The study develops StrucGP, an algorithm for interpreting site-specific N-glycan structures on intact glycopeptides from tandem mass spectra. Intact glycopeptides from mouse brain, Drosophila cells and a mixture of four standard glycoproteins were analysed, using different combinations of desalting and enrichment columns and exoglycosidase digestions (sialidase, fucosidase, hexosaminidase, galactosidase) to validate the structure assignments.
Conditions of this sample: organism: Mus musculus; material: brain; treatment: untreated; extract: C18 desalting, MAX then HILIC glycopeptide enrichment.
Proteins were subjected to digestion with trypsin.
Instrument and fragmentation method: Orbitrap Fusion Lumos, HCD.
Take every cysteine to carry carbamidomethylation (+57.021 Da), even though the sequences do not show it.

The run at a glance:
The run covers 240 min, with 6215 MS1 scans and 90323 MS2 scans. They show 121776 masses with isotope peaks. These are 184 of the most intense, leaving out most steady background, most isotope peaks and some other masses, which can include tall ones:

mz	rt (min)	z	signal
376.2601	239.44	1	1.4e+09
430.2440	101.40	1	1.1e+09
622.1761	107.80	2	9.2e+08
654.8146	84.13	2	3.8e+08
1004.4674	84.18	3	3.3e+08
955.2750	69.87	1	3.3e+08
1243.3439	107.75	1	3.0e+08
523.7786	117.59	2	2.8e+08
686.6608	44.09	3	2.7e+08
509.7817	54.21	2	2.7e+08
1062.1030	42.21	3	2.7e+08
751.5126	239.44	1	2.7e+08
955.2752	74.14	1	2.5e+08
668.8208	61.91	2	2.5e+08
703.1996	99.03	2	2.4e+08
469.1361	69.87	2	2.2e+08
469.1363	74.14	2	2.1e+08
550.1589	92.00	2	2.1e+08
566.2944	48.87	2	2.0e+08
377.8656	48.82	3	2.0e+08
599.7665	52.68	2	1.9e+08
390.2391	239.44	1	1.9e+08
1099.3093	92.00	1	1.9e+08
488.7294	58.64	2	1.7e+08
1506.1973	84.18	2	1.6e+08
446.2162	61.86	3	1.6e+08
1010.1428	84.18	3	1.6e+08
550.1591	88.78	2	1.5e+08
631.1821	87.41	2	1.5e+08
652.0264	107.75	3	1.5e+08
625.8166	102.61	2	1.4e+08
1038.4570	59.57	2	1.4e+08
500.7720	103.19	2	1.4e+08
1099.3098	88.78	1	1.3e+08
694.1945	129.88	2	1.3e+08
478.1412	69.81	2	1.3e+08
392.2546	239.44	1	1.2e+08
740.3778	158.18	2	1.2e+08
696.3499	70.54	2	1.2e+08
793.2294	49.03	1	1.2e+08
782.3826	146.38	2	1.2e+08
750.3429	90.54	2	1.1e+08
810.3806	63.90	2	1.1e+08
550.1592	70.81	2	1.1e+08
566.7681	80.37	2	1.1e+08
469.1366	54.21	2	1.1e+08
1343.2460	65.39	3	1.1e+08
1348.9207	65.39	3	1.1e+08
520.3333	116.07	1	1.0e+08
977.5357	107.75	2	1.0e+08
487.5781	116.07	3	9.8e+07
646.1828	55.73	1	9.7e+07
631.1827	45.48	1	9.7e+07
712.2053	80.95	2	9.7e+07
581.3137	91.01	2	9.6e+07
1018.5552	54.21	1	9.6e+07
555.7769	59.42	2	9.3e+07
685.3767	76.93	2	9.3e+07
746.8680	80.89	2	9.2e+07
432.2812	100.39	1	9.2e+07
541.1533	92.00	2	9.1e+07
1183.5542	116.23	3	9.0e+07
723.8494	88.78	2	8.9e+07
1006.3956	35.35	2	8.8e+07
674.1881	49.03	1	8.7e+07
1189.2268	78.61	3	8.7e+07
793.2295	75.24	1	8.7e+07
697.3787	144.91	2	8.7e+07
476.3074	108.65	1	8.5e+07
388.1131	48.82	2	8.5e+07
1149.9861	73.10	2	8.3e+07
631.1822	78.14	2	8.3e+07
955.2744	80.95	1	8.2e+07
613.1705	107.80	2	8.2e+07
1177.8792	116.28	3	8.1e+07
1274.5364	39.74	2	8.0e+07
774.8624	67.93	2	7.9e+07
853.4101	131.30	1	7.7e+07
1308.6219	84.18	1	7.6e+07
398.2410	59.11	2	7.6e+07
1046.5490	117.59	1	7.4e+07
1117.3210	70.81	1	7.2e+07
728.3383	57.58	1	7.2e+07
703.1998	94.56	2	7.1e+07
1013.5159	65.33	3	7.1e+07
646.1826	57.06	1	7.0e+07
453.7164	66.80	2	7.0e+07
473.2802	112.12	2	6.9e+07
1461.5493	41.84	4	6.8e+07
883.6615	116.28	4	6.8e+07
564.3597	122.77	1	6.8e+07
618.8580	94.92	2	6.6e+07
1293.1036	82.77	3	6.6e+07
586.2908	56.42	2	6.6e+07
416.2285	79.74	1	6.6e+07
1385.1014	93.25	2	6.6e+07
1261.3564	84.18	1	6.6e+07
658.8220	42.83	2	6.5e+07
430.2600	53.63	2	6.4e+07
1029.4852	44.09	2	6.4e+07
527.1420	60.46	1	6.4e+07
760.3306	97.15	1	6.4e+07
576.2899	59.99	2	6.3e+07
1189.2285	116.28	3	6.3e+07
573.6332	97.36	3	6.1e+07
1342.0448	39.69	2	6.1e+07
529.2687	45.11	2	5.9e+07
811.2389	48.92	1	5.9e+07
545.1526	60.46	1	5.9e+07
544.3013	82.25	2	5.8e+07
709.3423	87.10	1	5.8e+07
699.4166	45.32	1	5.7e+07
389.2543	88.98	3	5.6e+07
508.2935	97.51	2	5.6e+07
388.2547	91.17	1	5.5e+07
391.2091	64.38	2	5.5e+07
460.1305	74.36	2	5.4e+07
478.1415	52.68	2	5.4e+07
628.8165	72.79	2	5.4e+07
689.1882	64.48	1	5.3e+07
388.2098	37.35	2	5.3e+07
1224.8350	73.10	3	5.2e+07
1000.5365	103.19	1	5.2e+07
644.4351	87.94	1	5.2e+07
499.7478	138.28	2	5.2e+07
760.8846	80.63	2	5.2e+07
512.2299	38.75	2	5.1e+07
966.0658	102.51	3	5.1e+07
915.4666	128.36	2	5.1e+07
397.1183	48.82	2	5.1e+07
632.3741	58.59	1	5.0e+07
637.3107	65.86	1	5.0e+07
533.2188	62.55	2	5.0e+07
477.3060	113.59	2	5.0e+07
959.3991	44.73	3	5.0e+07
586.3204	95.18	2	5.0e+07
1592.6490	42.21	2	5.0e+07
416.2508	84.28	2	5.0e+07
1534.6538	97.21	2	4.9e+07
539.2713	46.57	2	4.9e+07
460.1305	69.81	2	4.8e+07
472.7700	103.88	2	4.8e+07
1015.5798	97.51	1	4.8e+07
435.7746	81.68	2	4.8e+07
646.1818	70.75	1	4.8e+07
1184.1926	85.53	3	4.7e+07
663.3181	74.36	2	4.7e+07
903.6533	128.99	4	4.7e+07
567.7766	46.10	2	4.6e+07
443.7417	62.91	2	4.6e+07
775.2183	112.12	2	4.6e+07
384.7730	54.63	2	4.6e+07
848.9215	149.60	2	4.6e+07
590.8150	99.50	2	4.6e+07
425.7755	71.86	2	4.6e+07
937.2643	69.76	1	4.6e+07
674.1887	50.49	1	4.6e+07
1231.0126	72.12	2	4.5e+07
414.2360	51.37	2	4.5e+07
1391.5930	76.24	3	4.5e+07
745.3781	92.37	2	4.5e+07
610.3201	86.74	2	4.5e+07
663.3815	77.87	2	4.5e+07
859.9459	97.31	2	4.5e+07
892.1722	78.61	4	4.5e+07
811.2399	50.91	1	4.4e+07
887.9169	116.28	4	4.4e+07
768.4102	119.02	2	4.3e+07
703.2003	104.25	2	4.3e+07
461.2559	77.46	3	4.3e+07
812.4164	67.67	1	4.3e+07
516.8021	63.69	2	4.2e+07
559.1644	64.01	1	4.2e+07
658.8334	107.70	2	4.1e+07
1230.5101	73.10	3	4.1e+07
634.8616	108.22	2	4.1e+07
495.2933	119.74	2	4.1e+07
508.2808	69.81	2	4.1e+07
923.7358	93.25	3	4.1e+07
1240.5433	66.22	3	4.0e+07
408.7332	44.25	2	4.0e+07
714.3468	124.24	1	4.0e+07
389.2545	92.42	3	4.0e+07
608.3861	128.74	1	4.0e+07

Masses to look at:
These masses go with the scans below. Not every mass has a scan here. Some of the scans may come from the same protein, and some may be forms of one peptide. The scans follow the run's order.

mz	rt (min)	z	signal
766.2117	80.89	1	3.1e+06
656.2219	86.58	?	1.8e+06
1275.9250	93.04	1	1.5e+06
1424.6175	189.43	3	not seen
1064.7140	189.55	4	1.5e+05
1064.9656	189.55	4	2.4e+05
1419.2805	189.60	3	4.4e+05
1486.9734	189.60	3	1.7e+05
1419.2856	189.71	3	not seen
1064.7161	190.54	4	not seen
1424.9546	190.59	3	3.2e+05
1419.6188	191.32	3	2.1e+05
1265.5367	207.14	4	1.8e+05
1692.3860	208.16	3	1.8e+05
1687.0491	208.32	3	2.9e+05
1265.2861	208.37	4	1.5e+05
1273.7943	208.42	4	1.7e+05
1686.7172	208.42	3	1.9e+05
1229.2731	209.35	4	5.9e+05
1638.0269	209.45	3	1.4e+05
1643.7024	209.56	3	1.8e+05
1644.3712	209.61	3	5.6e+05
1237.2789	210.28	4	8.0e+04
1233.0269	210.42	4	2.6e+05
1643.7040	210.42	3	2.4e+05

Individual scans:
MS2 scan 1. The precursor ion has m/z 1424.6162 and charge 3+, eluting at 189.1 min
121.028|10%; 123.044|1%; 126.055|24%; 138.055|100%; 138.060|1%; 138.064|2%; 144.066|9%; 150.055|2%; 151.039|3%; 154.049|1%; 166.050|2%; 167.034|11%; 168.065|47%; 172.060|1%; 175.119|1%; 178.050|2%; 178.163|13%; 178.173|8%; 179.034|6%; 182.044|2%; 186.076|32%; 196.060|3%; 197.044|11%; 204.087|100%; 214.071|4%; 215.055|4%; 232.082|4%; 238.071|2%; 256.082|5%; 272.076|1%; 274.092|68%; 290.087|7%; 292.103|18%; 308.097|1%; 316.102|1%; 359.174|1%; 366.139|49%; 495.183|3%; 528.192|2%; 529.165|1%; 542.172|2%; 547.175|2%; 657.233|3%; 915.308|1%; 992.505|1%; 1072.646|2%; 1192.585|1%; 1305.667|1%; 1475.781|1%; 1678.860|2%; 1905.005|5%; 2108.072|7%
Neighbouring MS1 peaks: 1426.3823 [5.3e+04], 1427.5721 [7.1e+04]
What it could be: no reliable match

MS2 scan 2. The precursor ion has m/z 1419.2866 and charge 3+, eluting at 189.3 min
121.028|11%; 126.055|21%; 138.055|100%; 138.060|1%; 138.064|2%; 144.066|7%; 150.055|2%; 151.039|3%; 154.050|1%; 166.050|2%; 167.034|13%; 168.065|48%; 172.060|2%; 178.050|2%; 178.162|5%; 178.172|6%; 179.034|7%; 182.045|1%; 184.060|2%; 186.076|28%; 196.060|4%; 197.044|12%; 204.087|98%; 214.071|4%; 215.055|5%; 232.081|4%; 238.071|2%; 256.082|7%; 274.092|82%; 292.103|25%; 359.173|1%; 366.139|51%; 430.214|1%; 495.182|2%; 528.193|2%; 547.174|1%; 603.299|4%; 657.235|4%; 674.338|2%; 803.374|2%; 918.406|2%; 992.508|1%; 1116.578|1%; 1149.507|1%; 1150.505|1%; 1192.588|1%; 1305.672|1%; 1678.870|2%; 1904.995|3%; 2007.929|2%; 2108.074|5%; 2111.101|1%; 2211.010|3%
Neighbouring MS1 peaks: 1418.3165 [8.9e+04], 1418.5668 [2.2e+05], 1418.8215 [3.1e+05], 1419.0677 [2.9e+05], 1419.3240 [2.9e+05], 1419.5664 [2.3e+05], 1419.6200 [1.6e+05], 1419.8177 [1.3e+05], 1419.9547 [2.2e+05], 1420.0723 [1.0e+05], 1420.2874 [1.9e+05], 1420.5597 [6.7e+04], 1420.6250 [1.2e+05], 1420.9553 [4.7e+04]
What it could be: {"LMNAPLYLAEWQNITK carrying about 2351 Da of N-glycan of unsettled composition": "good, 90%"}
Annotated peaks: HexNAc fragment at 138.06, HexNAc fragment at 144.07, HexNAc-2H2O at 168.07, HexNAc-H2O at 186.08, HexNAc at 204.09, NeuAc-H2O at 274.09, NeuAc at 292.10, b3 at 359.17, HexHexNAc at 366.14, b4 at 430.21, Hex2HexNAc at 528.19, HexHexNAcNeuAc at 657.24, b10 at 1116.58, Y0 at 1905.00, Y1 at 2108.07

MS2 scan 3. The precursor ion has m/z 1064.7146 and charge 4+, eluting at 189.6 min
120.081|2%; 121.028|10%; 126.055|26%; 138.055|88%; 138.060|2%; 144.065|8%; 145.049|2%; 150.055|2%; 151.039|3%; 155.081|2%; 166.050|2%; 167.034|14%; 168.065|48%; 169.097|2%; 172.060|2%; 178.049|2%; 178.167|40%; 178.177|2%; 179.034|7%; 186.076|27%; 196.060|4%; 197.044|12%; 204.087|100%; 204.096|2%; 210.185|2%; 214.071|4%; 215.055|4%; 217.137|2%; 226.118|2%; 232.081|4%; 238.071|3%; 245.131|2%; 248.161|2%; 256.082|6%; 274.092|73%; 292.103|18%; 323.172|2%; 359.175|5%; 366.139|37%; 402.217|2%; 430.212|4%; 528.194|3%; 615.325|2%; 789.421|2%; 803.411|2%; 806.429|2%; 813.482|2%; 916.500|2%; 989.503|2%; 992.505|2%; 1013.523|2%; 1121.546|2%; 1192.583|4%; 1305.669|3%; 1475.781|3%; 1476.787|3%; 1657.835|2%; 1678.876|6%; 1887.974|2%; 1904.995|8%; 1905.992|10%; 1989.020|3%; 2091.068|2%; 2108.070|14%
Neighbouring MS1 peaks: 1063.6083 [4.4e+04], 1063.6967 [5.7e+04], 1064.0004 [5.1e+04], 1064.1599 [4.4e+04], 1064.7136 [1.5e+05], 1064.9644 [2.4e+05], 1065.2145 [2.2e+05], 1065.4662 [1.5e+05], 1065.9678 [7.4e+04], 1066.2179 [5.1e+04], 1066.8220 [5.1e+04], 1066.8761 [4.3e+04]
What it could be: {"LMNAPLYLAEWQNITK plus an N-glycan near 2351 Da; its composition is open": "good, 90%"}
Annotated peaks: HexNAc fragment at 138.06, HexNAc fragment at 144.07, HexNAc-2H2O at 168.07, AP internal at 169.10, HexNAc-H2O at 186.08, HexNAc at 204.09, a2 at 217.14, b2 at 245.13, y2 at 248.16, NeuAc-H2O at 274.09, NeuAc at 292.10, b3 at 359.18, HexHexNAc at 366.14, a4 at 402.22, b4 at 430.21, Hex2HexNAc at 528.19, y6 at 789.42, b7 at 803.41, b8 at 916.50, y8 at 989.50, y12 at 1475.78, y12 M+1 at 1476.79, b14 at 1657.84, Y0 at 1905.00, Y0 M+1 at 1905.99, Y1 at 2108.07

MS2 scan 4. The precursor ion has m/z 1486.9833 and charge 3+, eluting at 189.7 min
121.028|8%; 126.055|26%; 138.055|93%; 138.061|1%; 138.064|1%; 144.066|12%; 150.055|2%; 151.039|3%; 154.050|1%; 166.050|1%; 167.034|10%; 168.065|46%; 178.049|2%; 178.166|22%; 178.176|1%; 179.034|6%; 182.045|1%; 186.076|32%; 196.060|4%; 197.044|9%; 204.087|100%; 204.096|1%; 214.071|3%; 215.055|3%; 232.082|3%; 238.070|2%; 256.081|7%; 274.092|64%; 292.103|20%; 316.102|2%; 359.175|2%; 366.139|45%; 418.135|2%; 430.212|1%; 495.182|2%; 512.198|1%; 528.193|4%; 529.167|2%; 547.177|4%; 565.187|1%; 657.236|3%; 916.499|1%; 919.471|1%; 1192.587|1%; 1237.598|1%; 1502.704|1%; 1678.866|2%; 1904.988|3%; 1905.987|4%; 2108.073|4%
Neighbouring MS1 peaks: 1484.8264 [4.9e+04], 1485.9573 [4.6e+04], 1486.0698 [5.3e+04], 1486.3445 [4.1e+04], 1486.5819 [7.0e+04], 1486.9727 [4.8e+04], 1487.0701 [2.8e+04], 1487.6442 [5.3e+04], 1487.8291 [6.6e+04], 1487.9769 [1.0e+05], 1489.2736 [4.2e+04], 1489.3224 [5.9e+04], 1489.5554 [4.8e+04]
What it could be: {"LMNAPLYLAEWQNITK with an N-glycan of about 2554 Da, composition not settled": "good, 90%"}
Annotated peaks: HexNAc fragment at 138.06, HexNAc fragment at 144.07, HexNAc-2H2O at 168.07, HexNAc-H2O at 186.08, HexNAc at 204.09, NeuAc-H2O at 274.09, NeuAc at 292.10, b3 at 359.18, HexHexNAc at 366.14, b4 at 430.21, HexHexNAcFuc at 512.20, Hex2HexNAc at 528.19, HexHexNAcNeuAc at 657.24, b8 at 916.50, Y0 at 1904.99, Y0 M+1 at 1905.99, Y1 at 2108.07

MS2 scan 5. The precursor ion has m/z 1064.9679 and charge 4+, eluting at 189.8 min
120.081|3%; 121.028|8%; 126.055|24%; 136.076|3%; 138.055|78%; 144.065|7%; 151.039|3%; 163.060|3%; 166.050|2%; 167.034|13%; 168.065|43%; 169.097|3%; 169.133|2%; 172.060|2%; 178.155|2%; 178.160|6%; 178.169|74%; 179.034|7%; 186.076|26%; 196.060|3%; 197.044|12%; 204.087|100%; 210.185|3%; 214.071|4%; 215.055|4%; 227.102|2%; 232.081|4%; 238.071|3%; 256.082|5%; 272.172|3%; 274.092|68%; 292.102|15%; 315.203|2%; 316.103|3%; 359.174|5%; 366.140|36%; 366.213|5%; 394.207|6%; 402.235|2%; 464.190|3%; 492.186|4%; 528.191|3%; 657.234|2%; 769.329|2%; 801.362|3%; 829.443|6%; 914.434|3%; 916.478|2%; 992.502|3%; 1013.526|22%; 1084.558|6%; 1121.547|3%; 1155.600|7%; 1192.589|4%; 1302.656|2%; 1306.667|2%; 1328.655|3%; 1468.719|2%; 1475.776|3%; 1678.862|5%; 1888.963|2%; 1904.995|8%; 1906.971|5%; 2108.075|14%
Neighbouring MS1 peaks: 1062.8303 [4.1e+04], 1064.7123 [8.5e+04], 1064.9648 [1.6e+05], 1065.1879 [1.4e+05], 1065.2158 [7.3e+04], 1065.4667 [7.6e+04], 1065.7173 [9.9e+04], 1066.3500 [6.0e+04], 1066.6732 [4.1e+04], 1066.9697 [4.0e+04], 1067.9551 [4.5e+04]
What it could be: {"LMNAPLYLAEWQNITK, glycosylated (about 2352 Da of glycan, composition uncertain)": "good, 90%"}
Annotated peaks: imm Y at 136.08, HexNAc fragment at 138.06, HexNAc fragment at 144.07, HexNAc-2H2O at 168.07, AP internal at 169.10, HexNAc-H2O at 186.08, HexNAc at 204.09, NeuAc-H2O at 274.09, NeuAc at 292.10, b3 at 359.17, HexHexNAc at 366.14, Hex2HexNAc at 528.19, HexHexNAcNeuAc at 657.23, b8 at 916.48, y9-H2O at 1084.56, b11 at 1302.66, y12 at 1475.78, Y0 at 1905.00, Y1 at 2108.08

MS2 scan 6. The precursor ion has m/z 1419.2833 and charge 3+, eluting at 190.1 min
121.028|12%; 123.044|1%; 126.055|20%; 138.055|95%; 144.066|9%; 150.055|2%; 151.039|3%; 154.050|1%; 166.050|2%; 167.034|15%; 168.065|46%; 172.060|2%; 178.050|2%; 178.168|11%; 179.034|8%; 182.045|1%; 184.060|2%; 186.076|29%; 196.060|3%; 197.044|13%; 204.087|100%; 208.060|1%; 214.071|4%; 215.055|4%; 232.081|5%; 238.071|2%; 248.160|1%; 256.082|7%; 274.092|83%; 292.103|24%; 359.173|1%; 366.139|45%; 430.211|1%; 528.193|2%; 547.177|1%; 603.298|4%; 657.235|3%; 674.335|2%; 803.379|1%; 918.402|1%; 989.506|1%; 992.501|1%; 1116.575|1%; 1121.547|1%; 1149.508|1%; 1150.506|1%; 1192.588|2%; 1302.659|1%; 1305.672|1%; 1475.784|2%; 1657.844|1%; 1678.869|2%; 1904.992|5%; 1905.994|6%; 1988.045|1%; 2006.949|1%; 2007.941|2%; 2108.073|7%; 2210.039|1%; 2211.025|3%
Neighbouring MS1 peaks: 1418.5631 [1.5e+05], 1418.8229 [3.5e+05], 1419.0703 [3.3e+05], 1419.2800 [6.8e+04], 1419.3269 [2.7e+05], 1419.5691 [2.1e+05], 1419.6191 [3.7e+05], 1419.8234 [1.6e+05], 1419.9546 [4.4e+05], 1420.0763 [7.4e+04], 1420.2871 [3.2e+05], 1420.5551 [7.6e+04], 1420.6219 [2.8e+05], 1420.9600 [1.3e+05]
What it could be: {"LMNAPLYLAEWQNITK plus an N-glycan near 2351 Da; its composition is open": "good, 90%"}
Annotated peaks: HexNAc fragment at 138.06, HexNAc fragment at 144.07, HexNAc-2H2O at 168.07, HexNAc-H2O at 186.08, HexNAc at 204.09, y2 at 248.16, b3 at 359.17, HexHexNAc at 366.14, b4 at 430.21, Hex2HexNAc at 528.19, y8 at 989.51, b10 at 1116.58, b11 at 1302.66, y12 at 1475.78, b14 at 1657.84, Y0 at 1904.99, Y0 M+1 at 1905.99, Y1 at 2108.07

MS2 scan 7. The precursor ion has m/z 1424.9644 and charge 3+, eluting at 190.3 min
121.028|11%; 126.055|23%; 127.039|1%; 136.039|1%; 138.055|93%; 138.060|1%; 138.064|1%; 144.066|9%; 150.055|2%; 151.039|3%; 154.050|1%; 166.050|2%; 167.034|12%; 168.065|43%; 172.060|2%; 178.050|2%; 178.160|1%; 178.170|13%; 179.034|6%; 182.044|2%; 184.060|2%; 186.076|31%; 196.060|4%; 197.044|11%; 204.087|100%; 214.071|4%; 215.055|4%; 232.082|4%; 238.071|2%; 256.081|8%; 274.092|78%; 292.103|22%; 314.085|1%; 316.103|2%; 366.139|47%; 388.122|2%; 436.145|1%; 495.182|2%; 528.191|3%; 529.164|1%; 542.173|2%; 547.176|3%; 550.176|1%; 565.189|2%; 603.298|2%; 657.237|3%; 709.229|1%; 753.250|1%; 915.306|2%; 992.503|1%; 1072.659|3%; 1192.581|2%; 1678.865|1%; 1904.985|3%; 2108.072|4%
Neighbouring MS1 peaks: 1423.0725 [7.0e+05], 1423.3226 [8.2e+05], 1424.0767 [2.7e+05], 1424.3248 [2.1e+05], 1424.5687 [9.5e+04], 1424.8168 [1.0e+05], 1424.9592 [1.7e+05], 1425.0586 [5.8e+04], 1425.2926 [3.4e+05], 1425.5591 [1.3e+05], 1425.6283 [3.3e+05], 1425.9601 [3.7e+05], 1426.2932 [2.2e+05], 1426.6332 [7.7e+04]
What it could be: not identified

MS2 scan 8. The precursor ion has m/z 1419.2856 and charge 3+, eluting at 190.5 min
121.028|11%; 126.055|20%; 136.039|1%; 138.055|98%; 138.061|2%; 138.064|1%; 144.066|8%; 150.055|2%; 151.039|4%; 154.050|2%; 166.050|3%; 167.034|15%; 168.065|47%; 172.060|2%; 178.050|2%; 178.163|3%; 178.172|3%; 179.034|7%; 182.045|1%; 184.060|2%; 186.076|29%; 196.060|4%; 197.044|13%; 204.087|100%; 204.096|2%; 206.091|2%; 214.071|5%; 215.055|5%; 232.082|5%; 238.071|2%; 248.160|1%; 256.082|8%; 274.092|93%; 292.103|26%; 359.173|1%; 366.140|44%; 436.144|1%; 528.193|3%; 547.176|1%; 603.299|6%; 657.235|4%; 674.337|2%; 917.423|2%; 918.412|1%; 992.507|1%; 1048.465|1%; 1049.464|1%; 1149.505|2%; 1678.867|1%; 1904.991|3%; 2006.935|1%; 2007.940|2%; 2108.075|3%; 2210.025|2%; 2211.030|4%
What it could be: unidentified

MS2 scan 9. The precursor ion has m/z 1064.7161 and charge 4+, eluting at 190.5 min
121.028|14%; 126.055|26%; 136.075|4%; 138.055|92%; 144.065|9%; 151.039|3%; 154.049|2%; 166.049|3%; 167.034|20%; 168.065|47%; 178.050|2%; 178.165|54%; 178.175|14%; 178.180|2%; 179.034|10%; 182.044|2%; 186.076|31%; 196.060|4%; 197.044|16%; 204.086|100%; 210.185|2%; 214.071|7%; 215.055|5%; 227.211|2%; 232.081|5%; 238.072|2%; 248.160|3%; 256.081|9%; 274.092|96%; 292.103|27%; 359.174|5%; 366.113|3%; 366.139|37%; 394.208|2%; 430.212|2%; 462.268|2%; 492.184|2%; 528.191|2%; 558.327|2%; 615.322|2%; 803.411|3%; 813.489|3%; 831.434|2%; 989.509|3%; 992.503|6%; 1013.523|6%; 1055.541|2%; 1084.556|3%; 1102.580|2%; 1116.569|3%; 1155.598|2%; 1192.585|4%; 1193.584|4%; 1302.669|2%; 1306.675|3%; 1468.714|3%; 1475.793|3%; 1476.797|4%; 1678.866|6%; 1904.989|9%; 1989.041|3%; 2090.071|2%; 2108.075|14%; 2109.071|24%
What it could be: {"LMNAPLYLAEWQNITK plus an N-glycan near 2351 Da; its composition is open": "good, 90%"}
Annotated peaks: imm Y at 136.08, HexNAc fragment at 138.06, HexNAc fragment at 144.07, HexNAc-2H2O at 168.07, HexNAc-H2O at 186.08, HexNAc at 204.09, y2 at 248.16, NeuAc-H2O at 274.09, NeuAc at 292.10, b3 at 359.17, HexHexNAc at 366.14, b4 at 430.21, Hex2HexNAc at 528.19, PLYLA internal at 558.33, b7 at 803.41, y8 at 989.51, y9 at 1102.58, b10 at 1116.57, b11 at 1302.67, y12 at 1475.79, y12 M+1 at 1476.80, Y0 at 1904.99, Y1 at 2108.08, Y1 M+1 at 2109.07

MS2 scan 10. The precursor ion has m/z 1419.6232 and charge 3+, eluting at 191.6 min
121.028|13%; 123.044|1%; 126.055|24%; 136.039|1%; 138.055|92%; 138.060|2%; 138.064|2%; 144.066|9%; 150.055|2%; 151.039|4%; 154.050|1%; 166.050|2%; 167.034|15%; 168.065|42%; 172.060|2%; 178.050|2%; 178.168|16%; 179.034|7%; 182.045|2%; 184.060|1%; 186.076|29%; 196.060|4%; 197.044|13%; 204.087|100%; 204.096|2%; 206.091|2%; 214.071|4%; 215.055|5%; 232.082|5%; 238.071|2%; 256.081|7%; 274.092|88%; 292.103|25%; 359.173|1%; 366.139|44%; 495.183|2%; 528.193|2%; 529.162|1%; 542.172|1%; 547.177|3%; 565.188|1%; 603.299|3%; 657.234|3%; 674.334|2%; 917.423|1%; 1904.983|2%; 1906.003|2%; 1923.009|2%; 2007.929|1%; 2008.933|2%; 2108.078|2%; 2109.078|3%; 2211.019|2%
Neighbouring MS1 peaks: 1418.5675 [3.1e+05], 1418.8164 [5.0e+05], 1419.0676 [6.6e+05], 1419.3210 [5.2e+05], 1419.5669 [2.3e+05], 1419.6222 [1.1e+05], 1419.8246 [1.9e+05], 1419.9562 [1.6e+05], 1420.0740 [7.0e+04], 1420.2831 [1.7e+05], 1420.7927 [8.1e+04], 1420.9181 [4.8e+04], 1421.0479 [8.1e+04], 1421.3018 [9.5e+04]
What it could be: unidentified

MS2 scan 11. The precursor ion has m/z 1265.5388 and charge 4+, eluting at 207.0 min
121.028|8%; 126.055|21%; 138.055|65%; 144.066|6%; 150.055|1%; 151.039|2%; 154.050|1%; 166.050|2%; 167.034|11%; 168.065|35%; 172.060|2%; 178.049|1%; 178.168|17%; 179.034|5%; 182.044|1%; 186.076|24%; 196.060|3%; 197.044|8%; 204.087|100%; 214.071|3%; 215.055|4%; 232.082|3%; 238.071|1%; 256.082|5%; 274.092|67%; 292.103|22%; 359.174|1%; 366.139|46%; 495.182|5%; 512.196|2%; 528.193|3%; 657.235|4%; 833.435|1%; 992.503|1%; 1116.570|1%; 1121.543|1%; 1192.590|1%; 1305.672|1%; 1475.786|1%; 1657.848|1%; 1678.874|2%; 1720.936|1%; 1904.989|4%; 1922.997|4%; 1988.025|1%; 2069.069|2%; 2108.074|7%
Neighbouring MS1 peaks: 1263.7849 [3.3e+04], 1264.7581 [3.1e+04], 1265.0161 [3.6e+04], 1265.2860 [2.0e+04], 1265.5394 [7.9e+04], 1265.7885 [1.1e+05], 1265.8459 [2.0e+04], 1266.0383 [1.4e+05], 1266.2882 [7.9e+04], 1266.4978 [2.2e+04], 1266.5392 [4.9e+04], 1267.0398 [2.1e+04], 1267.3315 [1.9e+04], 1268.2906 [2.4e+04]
What it could be: {"LMNAPLYLAEWQNITK, glycosylated (about 3153 Da of glycan, composition uncertain), taking the precursor as the M+1 isotope peak": "good, 90%"}
Annotated peaks: HexNAc fragment at 138.06, HexNAc fragment at 144.07, HexNAc-2H2O at 168.07, HexNAc-H2O at 186.08, HexNAc at 204.09, NeuAc-H2O at 274.09, NeuAc at 292.10, b3 at 359.17, HexHexNAc at 366.14, HexHexNAcFuc at 512.20, Hex2HexNAc at 528.19, HexHexNAcNeuAc at 657.24, b10 at 1116.57, y12 at 1475.79, b14 at 1657.85, Y0 at 1904.99, Y1 at 2108.07

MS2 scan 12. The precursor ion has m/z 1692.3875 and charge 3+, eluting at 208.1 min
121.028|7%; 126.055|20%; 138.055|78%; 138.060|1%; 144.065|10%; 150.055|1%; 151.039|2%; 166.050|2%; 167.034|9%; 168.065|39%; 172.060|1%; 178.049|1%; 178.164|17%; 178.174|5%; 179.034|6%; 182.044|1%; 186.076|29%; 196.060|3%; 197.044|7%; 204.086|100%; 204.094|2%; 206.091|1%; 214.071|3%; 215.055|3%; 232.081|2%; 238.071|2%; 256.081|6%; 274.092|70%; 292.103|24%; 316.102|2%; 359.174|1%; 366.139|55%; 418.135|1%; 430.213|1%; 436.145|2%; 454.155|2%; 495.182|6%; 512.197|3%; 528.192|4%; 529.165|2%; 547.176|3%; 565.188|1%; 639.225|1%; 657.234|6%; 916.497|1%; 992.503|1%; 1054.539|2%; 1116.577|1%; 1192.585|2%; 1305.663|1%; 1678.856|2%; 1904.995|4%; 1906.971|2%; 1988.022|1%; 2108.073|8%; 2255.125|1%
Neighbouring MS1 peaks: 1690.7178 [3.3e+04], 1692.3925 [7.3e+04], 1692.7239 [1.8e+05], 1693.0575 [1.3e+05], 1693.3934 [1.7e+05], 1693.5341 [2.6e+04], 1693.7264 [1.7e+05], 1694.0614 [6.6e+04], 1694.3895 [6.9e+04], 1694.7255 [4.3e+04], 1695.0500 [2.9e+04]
What it could be: {"LMNAPLYLAEWQNITK with an N-glycan of about 3170 Da, composition not settled": "good, 90%"}
Annotated peaks: HexNAc fragment at 138.06, HexNAc fragment at 144.07, HexNAc-2H2O at 168.07, HexNAc-H2O at 186.08, HexNAc at 204.09, NeuAc-H2O at 274.09, NeuAc at 292.10, b3 at 359.17, HexHexNAc at 366.14, b4 at 430.21, HexHexNAcFuc at 512.20, Hex2HexNAc at 528.19, HexHexNAcNeuAc at 657.23, b8 at 916.50, Y1²⁺ at 1054.54, b10 at 1116.58, Y0 at 1905.00, Y1 at 2108.07

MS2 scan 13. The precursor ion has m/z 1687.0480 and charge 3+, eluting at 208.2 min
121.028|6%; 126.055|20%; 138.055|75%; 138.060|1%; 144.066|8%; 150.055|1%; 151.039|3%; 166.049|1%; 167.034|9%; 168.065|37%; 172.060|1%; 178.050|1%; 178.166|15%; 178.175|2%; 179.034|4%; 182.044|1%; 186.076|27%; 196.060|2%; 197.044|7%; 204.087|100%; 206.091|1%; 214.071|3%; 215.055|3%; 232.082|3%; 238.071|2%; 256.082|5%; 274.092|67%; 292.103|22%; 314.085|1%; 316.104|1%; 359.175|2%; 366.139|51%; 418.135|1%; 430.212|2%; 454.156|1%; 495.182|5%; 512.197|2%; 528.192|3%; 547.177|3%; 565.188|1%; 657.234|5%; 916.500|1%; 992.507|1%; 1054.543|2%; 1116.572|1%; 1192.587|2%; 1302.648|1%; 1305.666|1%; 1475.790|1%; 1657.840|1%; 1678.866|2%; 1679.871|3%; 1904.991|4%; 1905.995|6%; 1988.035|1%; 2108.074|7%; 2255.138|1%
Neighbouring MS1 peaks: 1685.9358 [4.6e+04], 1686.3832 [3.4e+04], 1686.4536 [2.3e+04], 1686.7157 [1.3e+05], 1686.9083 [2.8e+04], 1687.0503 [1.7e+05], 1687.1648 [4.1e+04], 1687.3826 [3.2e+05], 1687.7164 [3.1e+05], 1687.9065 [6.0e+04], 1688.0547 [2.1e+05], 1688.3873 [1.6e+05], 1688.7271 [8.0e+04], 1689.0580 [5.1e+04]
What it could be: {"LMNAPLYLAEWQNITK plus an N-glycan near 3153 Da; its composition is open, taking the precursor as the M+1 isotope peak": "good, 90%"}
Annotated peaks: HexNAc fragment at 138.06, HexNAc fragment at 144.07, HexNAc-2H2O at 168.07, HexNAc-H2O at 186.08, HexNAc at 204.09, NeuAc-H2O at 274.09, NeuAc at 292.10, b3 at 359.18, HexHexNAc at 366.14, b4 at 430.21, HexHexNAcFuc at 512.20, Hex2HexNAc at 528.19, HexHexNAcNeuAc at 657.23, b8 at 916.50, Y1²⁺ at 1054.54, b10 at 1116.57, b11 at 1302.65, y12 at 1475.79, b14 at 1657.84, Y0 at 1904.99, Y0 M+1 at 1906.00, Y1 at 2108.07

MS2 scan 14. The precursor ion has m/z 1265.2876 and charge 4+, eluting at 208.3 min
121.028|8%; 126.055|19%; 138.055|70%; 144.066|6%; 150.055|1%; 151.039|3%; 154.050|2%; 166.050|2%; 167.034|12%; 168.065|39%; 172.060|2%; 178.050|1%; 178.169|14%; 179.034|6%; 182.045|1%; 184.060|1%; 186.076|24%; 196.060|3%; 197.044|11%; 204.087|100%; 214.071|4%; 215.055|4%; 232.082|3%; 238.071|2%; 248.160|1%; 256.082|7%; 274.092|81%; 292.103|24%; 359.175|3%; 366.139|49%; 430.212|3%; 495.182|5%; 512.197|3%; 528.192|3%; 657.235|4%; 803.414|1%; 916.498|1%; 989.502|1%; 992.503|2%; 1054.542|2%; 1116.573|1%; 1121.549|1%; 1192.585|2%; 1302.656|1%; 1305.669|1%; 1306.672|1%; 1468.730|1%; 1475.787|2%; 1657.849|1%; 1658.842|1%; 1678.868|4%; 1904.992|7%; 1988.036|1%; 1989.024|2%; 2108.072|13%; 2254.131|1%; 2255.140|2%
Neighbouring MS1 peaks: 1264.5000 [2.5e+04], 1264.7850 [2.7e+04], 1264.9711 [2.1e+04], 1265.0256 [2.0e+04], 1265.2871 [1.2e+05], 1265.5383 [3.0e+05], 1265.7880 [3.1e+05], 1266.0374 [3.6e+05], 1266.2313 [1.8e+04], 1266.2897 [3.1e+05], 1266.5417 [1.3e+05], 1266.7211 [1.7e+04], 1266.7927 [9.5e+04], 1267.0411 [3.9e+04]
What it could be: {"LMNAPLYLAEWQNITK with an N-glycan of about 3153 Da, composition not settled": "good, 90%"}
Annotated peaks: HexNAc fragment at 138.06, HexNAc fragment at 144.07, HexNAc-2H2O at 168.07, HexNAc-H2O at 186.08, HexNAc at 204.09, y2 at 248.16, NeuAc-H2O at 274.09, NeuAc at 292.10, b3 at 359.18, HexHexNAc at 366.14, b4 at 430.21, HexHexNAcFuc at 512.20, Hex2HexNAc at 528.19, HexHexNAcNeuAc at 657.24, b7 at 803.41, b8 at 916.50, y8 at 989.50, Y1²⁺ at 1054.54, b10 at 1116.57, b11 at 1302.66, y12 at 1475.79, b14 at 1657.85, b14 M+1 at 1658.84, Y0 at 1904.99, Y1 at 2108.07, Y1+Fuc at 2254.13, Y1+Fuc M+1 at 2255.14

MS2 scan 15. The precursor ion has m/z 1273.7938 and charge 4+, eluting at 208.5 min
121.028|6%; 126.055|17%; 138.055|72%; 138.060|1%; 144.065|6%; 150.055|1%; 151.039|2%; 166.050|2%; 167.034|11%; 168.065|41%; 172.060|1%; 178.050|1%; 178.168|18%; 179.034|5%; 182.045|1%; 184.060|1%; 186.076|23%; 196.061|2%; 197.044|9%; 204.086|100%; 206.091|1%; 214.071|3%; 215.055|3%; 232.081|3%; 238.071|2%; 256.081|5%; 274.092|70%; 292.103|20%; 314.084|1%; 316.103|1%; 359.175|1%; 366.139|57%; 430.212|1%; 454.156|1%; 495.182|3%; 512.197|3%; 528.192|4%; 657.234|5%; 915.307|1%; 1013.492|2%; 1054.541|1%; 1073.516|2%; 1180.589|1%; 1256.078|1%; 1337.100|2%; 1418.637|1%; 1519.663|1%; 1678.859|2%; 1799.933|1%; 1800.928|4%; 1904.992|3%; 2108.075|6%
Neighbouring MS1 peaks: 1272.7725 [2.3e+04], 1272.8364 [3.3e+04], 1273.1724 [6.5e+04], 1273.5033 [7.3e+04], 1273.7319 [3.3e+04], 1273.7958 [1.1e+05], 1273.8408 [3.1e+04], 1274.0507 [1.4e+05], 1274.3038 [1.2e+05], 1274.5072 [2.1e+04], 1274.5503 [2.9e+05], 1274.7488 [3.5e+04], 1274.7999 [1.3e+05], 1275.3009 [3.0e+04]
What it could be: none found

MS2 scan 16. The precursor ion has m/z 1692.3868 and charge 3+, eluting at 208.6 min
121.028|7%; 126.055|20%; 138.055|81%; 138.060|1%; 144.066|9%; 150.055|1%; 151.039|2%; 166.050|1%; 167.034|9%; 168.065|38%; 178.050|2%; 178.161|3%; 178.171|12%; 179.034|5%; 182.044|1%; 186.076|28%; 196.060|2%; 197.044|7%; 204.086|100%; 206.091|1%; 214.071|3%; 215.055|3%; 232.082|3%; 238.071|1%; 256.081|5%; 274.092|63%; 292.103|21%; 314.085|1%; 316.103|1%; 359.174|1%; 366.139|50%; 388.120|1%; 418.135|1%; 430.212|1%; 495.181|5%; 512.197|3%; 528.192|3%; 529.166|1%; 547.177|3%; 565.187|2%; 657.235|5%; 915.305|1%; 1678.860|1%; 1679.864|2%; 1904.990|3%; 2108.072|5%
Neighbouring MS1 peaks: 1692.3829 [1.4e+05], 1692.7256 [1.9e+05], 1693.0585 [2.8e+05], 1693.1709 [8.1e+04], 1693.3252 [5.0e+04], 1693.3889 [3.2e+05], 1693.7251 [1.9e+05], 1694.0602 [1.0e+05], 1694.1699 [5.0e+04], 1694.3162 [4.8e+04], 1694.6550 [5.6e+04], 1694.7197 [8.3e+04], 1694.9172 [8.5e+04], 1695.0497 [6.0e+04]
What it could be: unassigned

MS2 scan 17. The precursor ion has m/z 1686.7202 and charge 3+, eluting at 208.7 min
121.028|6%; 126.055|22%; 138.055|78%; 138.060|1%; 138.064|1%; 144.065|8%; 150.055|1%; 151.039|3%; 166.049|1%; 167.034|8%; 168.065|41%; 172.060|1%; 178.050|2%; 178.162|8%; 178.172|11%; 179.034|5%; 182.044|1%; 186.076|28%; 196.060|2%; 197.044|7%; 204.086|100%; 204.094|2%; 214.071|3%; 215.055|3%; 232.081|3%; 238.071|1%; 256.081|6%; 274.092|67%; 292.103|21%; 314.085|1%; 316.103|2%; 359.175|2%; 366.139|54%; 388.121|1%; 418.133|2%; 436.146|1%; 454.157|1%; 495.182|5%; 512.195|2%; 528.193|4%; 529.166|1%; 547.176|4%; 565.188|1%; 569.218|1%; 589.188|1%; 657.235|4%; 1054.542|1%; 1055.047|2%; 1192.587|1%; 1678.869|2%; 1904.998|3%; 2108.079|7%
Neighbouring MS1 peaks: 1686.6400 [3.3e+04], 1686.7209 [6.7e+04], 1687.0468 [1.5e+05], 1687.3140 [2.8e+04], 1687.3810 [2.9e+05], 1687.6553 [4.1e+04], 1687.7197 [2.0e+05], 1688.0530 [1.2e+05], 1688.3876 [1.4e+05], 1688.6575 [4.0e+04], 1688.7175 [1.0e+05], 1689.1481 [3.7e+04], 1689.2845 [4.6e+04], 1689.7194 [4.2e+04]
What it could be: unknown

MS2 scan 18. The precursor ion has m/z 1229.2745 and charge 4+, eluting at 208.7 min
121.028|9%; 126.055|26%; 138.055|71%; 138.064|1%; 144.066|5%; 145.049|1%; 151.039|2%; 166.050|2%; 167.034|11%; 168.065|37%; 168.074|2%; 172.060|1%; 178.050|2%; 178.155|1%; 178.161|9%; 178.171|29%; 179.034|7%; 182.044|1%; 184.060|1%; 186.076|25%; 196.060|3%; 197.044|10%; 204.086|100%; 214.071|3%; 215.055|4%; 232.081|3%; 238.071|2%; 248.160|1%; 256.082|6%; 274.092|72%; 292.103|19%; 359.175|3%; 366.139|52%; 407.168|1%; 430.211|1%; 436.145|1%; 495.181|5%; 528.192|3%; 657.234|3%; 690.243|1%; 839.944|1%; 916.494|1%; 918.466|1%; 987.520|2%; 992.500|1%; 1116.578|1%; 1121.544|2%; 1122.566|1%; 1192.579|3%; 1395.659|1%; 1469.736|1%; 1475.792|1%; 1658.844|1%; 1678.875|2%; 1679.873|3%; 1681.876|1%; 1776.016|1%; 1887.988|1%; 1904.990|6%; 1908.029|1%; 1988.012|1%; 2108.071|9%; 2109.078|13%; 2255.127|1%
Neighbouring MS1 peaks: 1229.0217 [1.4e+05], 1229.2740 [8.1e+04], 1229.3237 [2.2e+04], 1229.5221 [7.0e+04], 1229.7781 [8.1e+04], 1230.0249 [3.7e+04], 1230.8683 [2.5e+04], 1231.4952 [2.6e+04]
What it could be: {"LMNAPLYLAEWQNITK carrying about 3009 Da of N-glycan of unsettled composition": "good, 90%"}
Annotated peaks: HexNAc fragment at 138.06, HexNAc fragment at 144.07, HexNAc-2H2O at 168.07, HexNAc-H2O at 186.08, HexNAc at 204.09, y2 at 248.16, NeuAc-H2O at 274.09, NeuAc at 292.10, b3 at 359.18, HexHexNAc at 366.14, b4 at 430.21, Hex2HexNAc at 528.19, HexHexNAcNeuAc at 657.23, b8 at 916.49, y7 at 918.47, b10 at 1116.58, y12 at 1475.79, Y0 at 1904.99, Y1 at 2108.07, Y1 M+1 at 2109.08

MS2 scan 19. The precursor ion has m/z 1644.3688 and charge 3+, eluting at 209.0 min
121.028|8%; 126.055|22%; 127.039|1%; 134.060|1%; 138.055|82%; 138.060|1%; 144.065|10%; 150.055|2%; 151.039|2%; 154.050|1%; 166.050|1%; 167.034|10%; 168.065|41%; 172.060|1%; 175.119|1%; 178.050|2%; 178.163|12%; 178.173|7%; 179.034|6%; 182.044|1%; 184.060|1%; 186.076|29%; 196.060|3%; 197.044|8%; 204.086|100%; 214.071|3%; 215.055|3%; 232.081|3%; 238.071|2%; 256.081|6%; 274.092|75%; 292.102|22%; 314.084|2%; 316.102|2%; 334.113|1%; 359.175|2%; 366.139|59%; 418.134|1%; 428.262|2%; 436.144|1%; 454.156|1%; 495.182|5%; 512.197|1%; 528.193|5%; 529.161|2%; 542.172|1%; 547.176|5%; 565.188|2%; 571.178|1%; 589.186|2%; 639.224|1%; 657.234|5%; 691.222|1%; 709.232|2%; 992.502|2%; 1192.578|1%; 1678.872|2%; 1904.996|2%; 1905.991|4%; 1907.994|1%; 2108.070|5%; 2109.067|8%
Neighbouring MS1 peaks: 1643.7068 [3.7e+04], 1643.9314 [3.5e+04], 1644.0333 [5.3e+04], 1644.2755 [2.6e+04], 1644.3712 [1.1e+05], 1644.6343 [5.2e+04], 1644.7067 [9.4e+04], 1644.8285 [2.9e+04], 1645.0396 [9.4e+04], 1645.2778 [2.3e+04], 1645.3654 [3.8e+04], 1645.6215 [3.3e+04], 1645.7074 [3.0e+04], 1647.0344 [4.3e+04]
What it could be: no reliable match

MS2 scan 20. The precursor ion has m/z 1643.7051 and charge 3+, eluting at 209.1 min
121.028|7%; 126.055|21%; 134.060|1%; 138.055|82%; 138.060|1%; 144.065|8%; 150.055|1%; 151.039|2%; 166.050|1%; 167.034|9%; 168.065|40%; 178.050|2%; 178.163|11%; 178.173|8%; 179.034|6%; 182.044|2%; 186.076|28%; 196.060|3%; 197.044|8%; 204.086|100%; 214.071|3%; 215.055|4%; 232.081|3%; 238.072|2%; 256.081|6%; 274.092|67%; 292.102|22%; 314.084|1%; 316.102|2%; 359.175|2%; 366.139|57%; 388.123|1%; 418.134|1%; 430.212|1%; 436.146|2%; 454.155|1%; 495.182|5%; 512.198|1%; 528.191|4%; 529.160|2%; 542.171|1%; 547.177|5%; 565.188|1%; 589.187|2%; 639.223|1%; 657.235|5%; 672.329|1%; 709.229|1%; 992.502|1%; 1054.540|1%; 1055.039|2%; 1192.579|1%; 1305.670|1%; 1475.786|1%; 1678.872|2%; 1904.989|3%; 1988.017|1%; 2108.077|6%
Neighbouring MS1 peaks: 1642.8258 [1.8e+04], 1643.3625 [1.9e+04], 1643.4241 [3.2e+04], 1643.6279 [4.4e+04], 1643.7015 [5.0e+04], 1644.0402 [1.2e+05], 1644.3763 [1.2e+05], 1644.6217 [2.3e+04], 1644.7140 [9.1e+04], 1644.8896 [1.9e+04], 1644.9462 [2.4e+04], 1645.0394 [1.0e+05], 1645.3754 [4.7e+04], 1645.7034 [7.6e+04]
What it could be: not identified

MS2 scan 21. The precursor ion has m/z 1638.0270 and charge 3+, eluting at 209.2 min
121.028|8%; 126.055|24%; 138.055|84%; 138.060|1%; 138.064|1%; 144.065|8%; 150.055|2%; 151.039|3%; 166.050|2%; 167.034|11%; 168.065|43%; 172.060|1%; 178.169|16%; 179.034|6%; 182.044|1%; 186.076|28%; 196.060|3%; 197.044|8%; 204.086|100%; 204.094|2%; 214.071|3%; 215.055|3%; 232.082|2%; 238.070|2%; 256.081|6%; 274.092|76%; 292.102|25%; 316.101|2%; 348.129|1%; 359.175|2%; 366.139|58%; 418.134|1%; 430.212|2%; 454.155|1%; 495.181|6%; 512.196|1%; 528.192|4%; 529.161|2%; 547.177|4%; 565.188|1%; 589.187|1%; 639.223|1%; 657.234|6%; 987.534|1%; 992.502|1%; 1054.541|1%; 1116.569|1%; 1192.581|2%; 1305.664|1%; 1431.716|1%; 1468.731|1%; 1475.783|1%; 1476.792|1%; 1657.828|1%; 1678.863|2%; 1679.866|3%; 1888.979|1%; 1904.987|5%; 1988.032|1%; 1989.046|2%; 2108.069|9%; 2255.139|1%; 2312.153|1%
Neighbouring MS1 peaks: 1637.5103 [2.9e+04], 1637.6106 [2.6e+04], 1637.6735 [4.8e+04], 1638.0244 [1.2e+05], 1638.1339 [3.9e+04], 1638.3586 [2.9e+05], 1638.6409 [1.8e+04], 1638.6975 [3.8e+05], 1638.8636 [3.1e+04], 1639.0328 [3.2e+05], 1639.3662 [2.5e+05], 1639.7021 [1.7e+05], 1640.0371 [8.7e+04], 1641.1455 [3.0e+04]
What it could be: {"LMNAPLYLAEWQN(+3007.06)ITK": "good, 90%"}
Annotated peaks: HexNAc fragment at 138.06, HexNAc fragment at 144.07, HexNAc-2H2O at 168.07, HexNAc-H2O at 186.08, HexNAc at 204.09, NeuAc-H2O at 274.09, NeuAc at 292.10, b3 at 359.18, HexHexNAc at 366.14, b4 at 430.21, HexHexNAcFuc at 512.20, Hex2HexNAc at 528.19, HexHexNAcNeuAc at 657.23, b9 at 987.53, Y1²⁺ at 1054.54, b10 at 1116.57, y12 at 1475.78, y12 M+1 at 1476.79, b14 at 1657.83, Y0 at 1904.99, Y1 at 2108.07

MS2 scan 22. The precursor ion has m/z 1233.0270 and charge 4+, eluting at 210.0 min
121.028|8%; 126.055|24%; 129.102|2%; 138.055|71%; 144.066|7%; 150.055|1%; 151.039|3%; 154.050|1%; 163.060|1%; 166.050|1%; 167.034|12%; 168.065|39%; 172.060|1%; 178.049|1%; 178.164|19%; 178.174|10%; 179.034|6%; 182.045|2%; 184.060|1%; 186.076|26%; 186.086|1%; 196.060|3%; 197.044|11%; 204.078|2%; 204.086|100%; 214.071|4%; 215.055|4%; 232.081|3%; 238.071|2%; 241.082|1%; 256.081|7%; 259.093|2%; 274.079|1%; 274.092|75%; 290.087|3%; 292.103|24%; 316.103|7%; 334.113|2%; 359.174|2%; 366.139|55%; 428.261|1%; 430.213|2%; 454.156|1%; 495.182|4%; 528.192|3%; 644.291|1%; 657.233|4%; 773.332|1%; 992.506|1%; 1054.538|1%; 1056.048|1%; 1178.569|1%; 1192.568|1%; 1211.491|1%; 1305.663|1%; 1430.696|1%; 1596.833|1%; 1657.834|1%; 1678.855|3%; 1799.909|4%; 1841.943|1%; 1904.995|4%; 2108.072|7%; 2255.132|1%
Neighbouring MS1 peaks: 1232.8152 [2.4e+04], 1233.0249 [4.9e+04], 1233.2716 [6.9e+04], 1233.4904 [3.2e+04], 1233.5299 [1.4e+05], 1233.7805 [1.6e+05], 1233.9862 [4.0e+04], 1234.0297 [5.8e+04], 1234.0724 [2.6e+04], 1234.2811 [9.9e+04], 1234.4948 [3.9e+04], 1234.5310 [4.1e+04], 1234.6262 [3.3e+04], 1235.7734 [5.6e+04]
What it could be: {"LMNAPLYLAEWQNITK, glycosylated (about 3024 Da of glycan, composition uncertain)": "good, 90%"}
Annotated peaks: y1-H2O at 129.10, HexNAc fragment at 138.06, HexNAc fragment at 144.07, HexNAc-2H2O at 168.07, HexNAc-H2O at 186.08, NA internal at 186.09, HexNAc at 204.09, NeuAc-H2O at 274.09, NeuAc at 292.10, b3 at 359.17, HexHexNAc at 366.14, b4 at 430.21, Hex2HexNAc at 528.19, HexHexNAcNeuAc at 657.23, Y1²⁺ at 1054.54, b12 at 1430.70, b14 at 1657.83, Y0 at 1905.00, Y1 at 2108.07

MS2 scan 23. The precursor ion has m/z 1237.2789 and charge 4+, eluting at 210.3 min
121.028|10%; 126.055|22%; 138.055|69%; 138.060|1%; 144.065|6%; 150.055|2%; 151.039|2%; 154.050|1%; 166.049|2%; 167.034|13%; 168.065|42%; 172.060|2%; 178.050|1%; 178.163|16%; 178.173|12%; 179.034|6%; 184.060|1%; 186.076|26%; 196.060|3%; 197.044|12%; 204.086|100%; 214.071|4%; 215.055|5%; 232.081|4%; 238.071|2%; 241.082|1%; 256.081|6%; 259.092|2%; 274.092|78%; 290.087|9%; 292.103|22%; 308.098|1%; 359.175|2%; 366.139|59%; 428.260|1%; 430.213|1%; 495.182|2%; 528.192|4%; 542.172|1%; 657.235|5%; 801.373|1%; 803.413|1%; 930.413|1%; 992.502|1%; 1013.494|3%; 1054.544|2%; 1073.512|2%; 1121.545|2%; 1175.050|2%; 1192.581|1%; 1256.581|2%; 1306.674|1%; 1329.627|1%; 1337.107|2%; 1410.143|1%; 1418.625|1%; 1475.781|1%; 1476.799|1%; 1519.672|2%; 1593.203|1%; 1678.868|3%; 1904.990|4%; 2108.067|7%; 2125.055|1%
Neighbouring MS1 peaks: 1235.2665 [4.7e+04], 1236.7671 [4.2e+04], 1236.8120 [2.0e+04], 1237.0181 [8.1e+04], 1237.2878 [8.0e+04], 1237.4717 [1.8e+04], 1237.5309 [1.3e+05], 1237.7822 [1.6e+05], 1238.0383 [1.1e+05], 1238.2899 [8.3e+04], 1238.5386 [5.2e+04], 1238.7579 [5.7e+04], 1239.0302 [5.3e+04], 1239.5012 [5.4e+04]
What it could be: {"LMNAPLYLAEWQNITK plus an N-glycan near 3041 Da; its composition is open": "good, 90%"}
Annotated peaks: HexNAc fragment at 138.06, HexNAc fragment at 144.07, HexNAc-2H2O at 168.07, HexNAc-H2O at 186.08, HexNAc at 204.09, NeuAc-H2O at 274.09, NeuAc at 292.10, b3 at 359.18, HexHexNAc at 366.14, b4 at 430.21, Hex2HexNAc at 528.19, HexHexNAcNeuAc at 657.24, b7 at 803.41, Y1²⁺ at 1054.54, y12 at 1475.78, Y0 at 1904.99, Y1 at 2108.07

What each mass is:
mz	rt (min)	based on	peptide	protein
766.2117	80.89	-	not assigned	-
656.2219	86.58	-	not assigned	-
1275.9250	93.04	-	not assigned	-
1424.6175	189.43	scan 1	not assigned	-
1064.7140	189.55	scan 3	LMNAPLYLAEWQNITK with an N-glycan of about 2351 Da, composition not settled	Slc3a2
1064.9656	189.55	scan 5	LMNAPLYLAEWQNITK plus an N-glycan near 2352 Da; its composition is open	Slc3a2
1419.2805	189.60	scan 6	LMNAPLYLAEWQNITK plus an N-glycan near 2351 Da; its composition is open	Slc3a2
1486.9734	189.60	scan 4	LMNAPLYLAEWQNITK plus an N-glycan near 2554 Da; its composition is open	Slc3a2
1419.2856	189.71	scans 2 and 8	LMNAPLYLAEWQNITK carrying about 2351 Da of N-glycan of unsettled composition	Slc3a2
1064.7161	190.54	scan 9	LMNAPLYLAEWQNITK plus an N-glycan near 2351 Da; its composition is open	Slc3a2
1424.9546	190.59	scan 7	not assigned	-
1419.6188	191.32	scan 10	not assigned	-
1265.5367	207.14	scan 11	LMNAPLYLAEWQNITK with an N-glycan of about 3153 Da, composition not settled, taking the precursor as the M+1 isotope peak	Slc3a2
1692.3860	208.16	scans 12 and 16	LMNAPLYLAEWQNITK carrying about 3170 Da of N-glycan of unsettled composition	Slc3a2
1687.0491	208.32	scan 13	LMNAPLYLAEWQNITK carrying about 3153 Da of N-glycan of unsettled composition, taking the precursor as the M+1 isotope peak	Slc3a2
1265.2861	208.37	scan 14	LMNAPLYLAEWQNITK plus an N-glycan near 3153 Da; its composition is open	Slc3a2
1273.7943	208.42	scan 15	not assigned	-
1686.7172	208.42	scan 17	not assigned	-
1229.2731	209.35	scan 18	LMNAPLYLAEWQNITK with an N-glycan of about 3009 Da, composition not settled	Slc3a2
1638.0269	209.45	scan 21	LMNAPLYLAEWQN(+3007.06)ITK	Slc3a2
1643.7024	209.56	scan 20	not assigned	-
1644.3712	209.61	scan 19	not assigned	-
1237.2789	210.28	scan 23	LMNAPLYLAEWQNITK, glycosylated (about 3041 Da of glycan, composition uncertain)	Slc3a2
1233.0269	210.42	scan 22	LMNAPLYLAEWQNITK carrying about 3024 Da of N-glycan of unsettled composition	Slc3a2
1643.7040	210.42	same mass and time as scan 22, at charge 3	LMNAPLYLAEWQNITK with an N-glycan of about 3024 Da, composition not settled	Slc3a2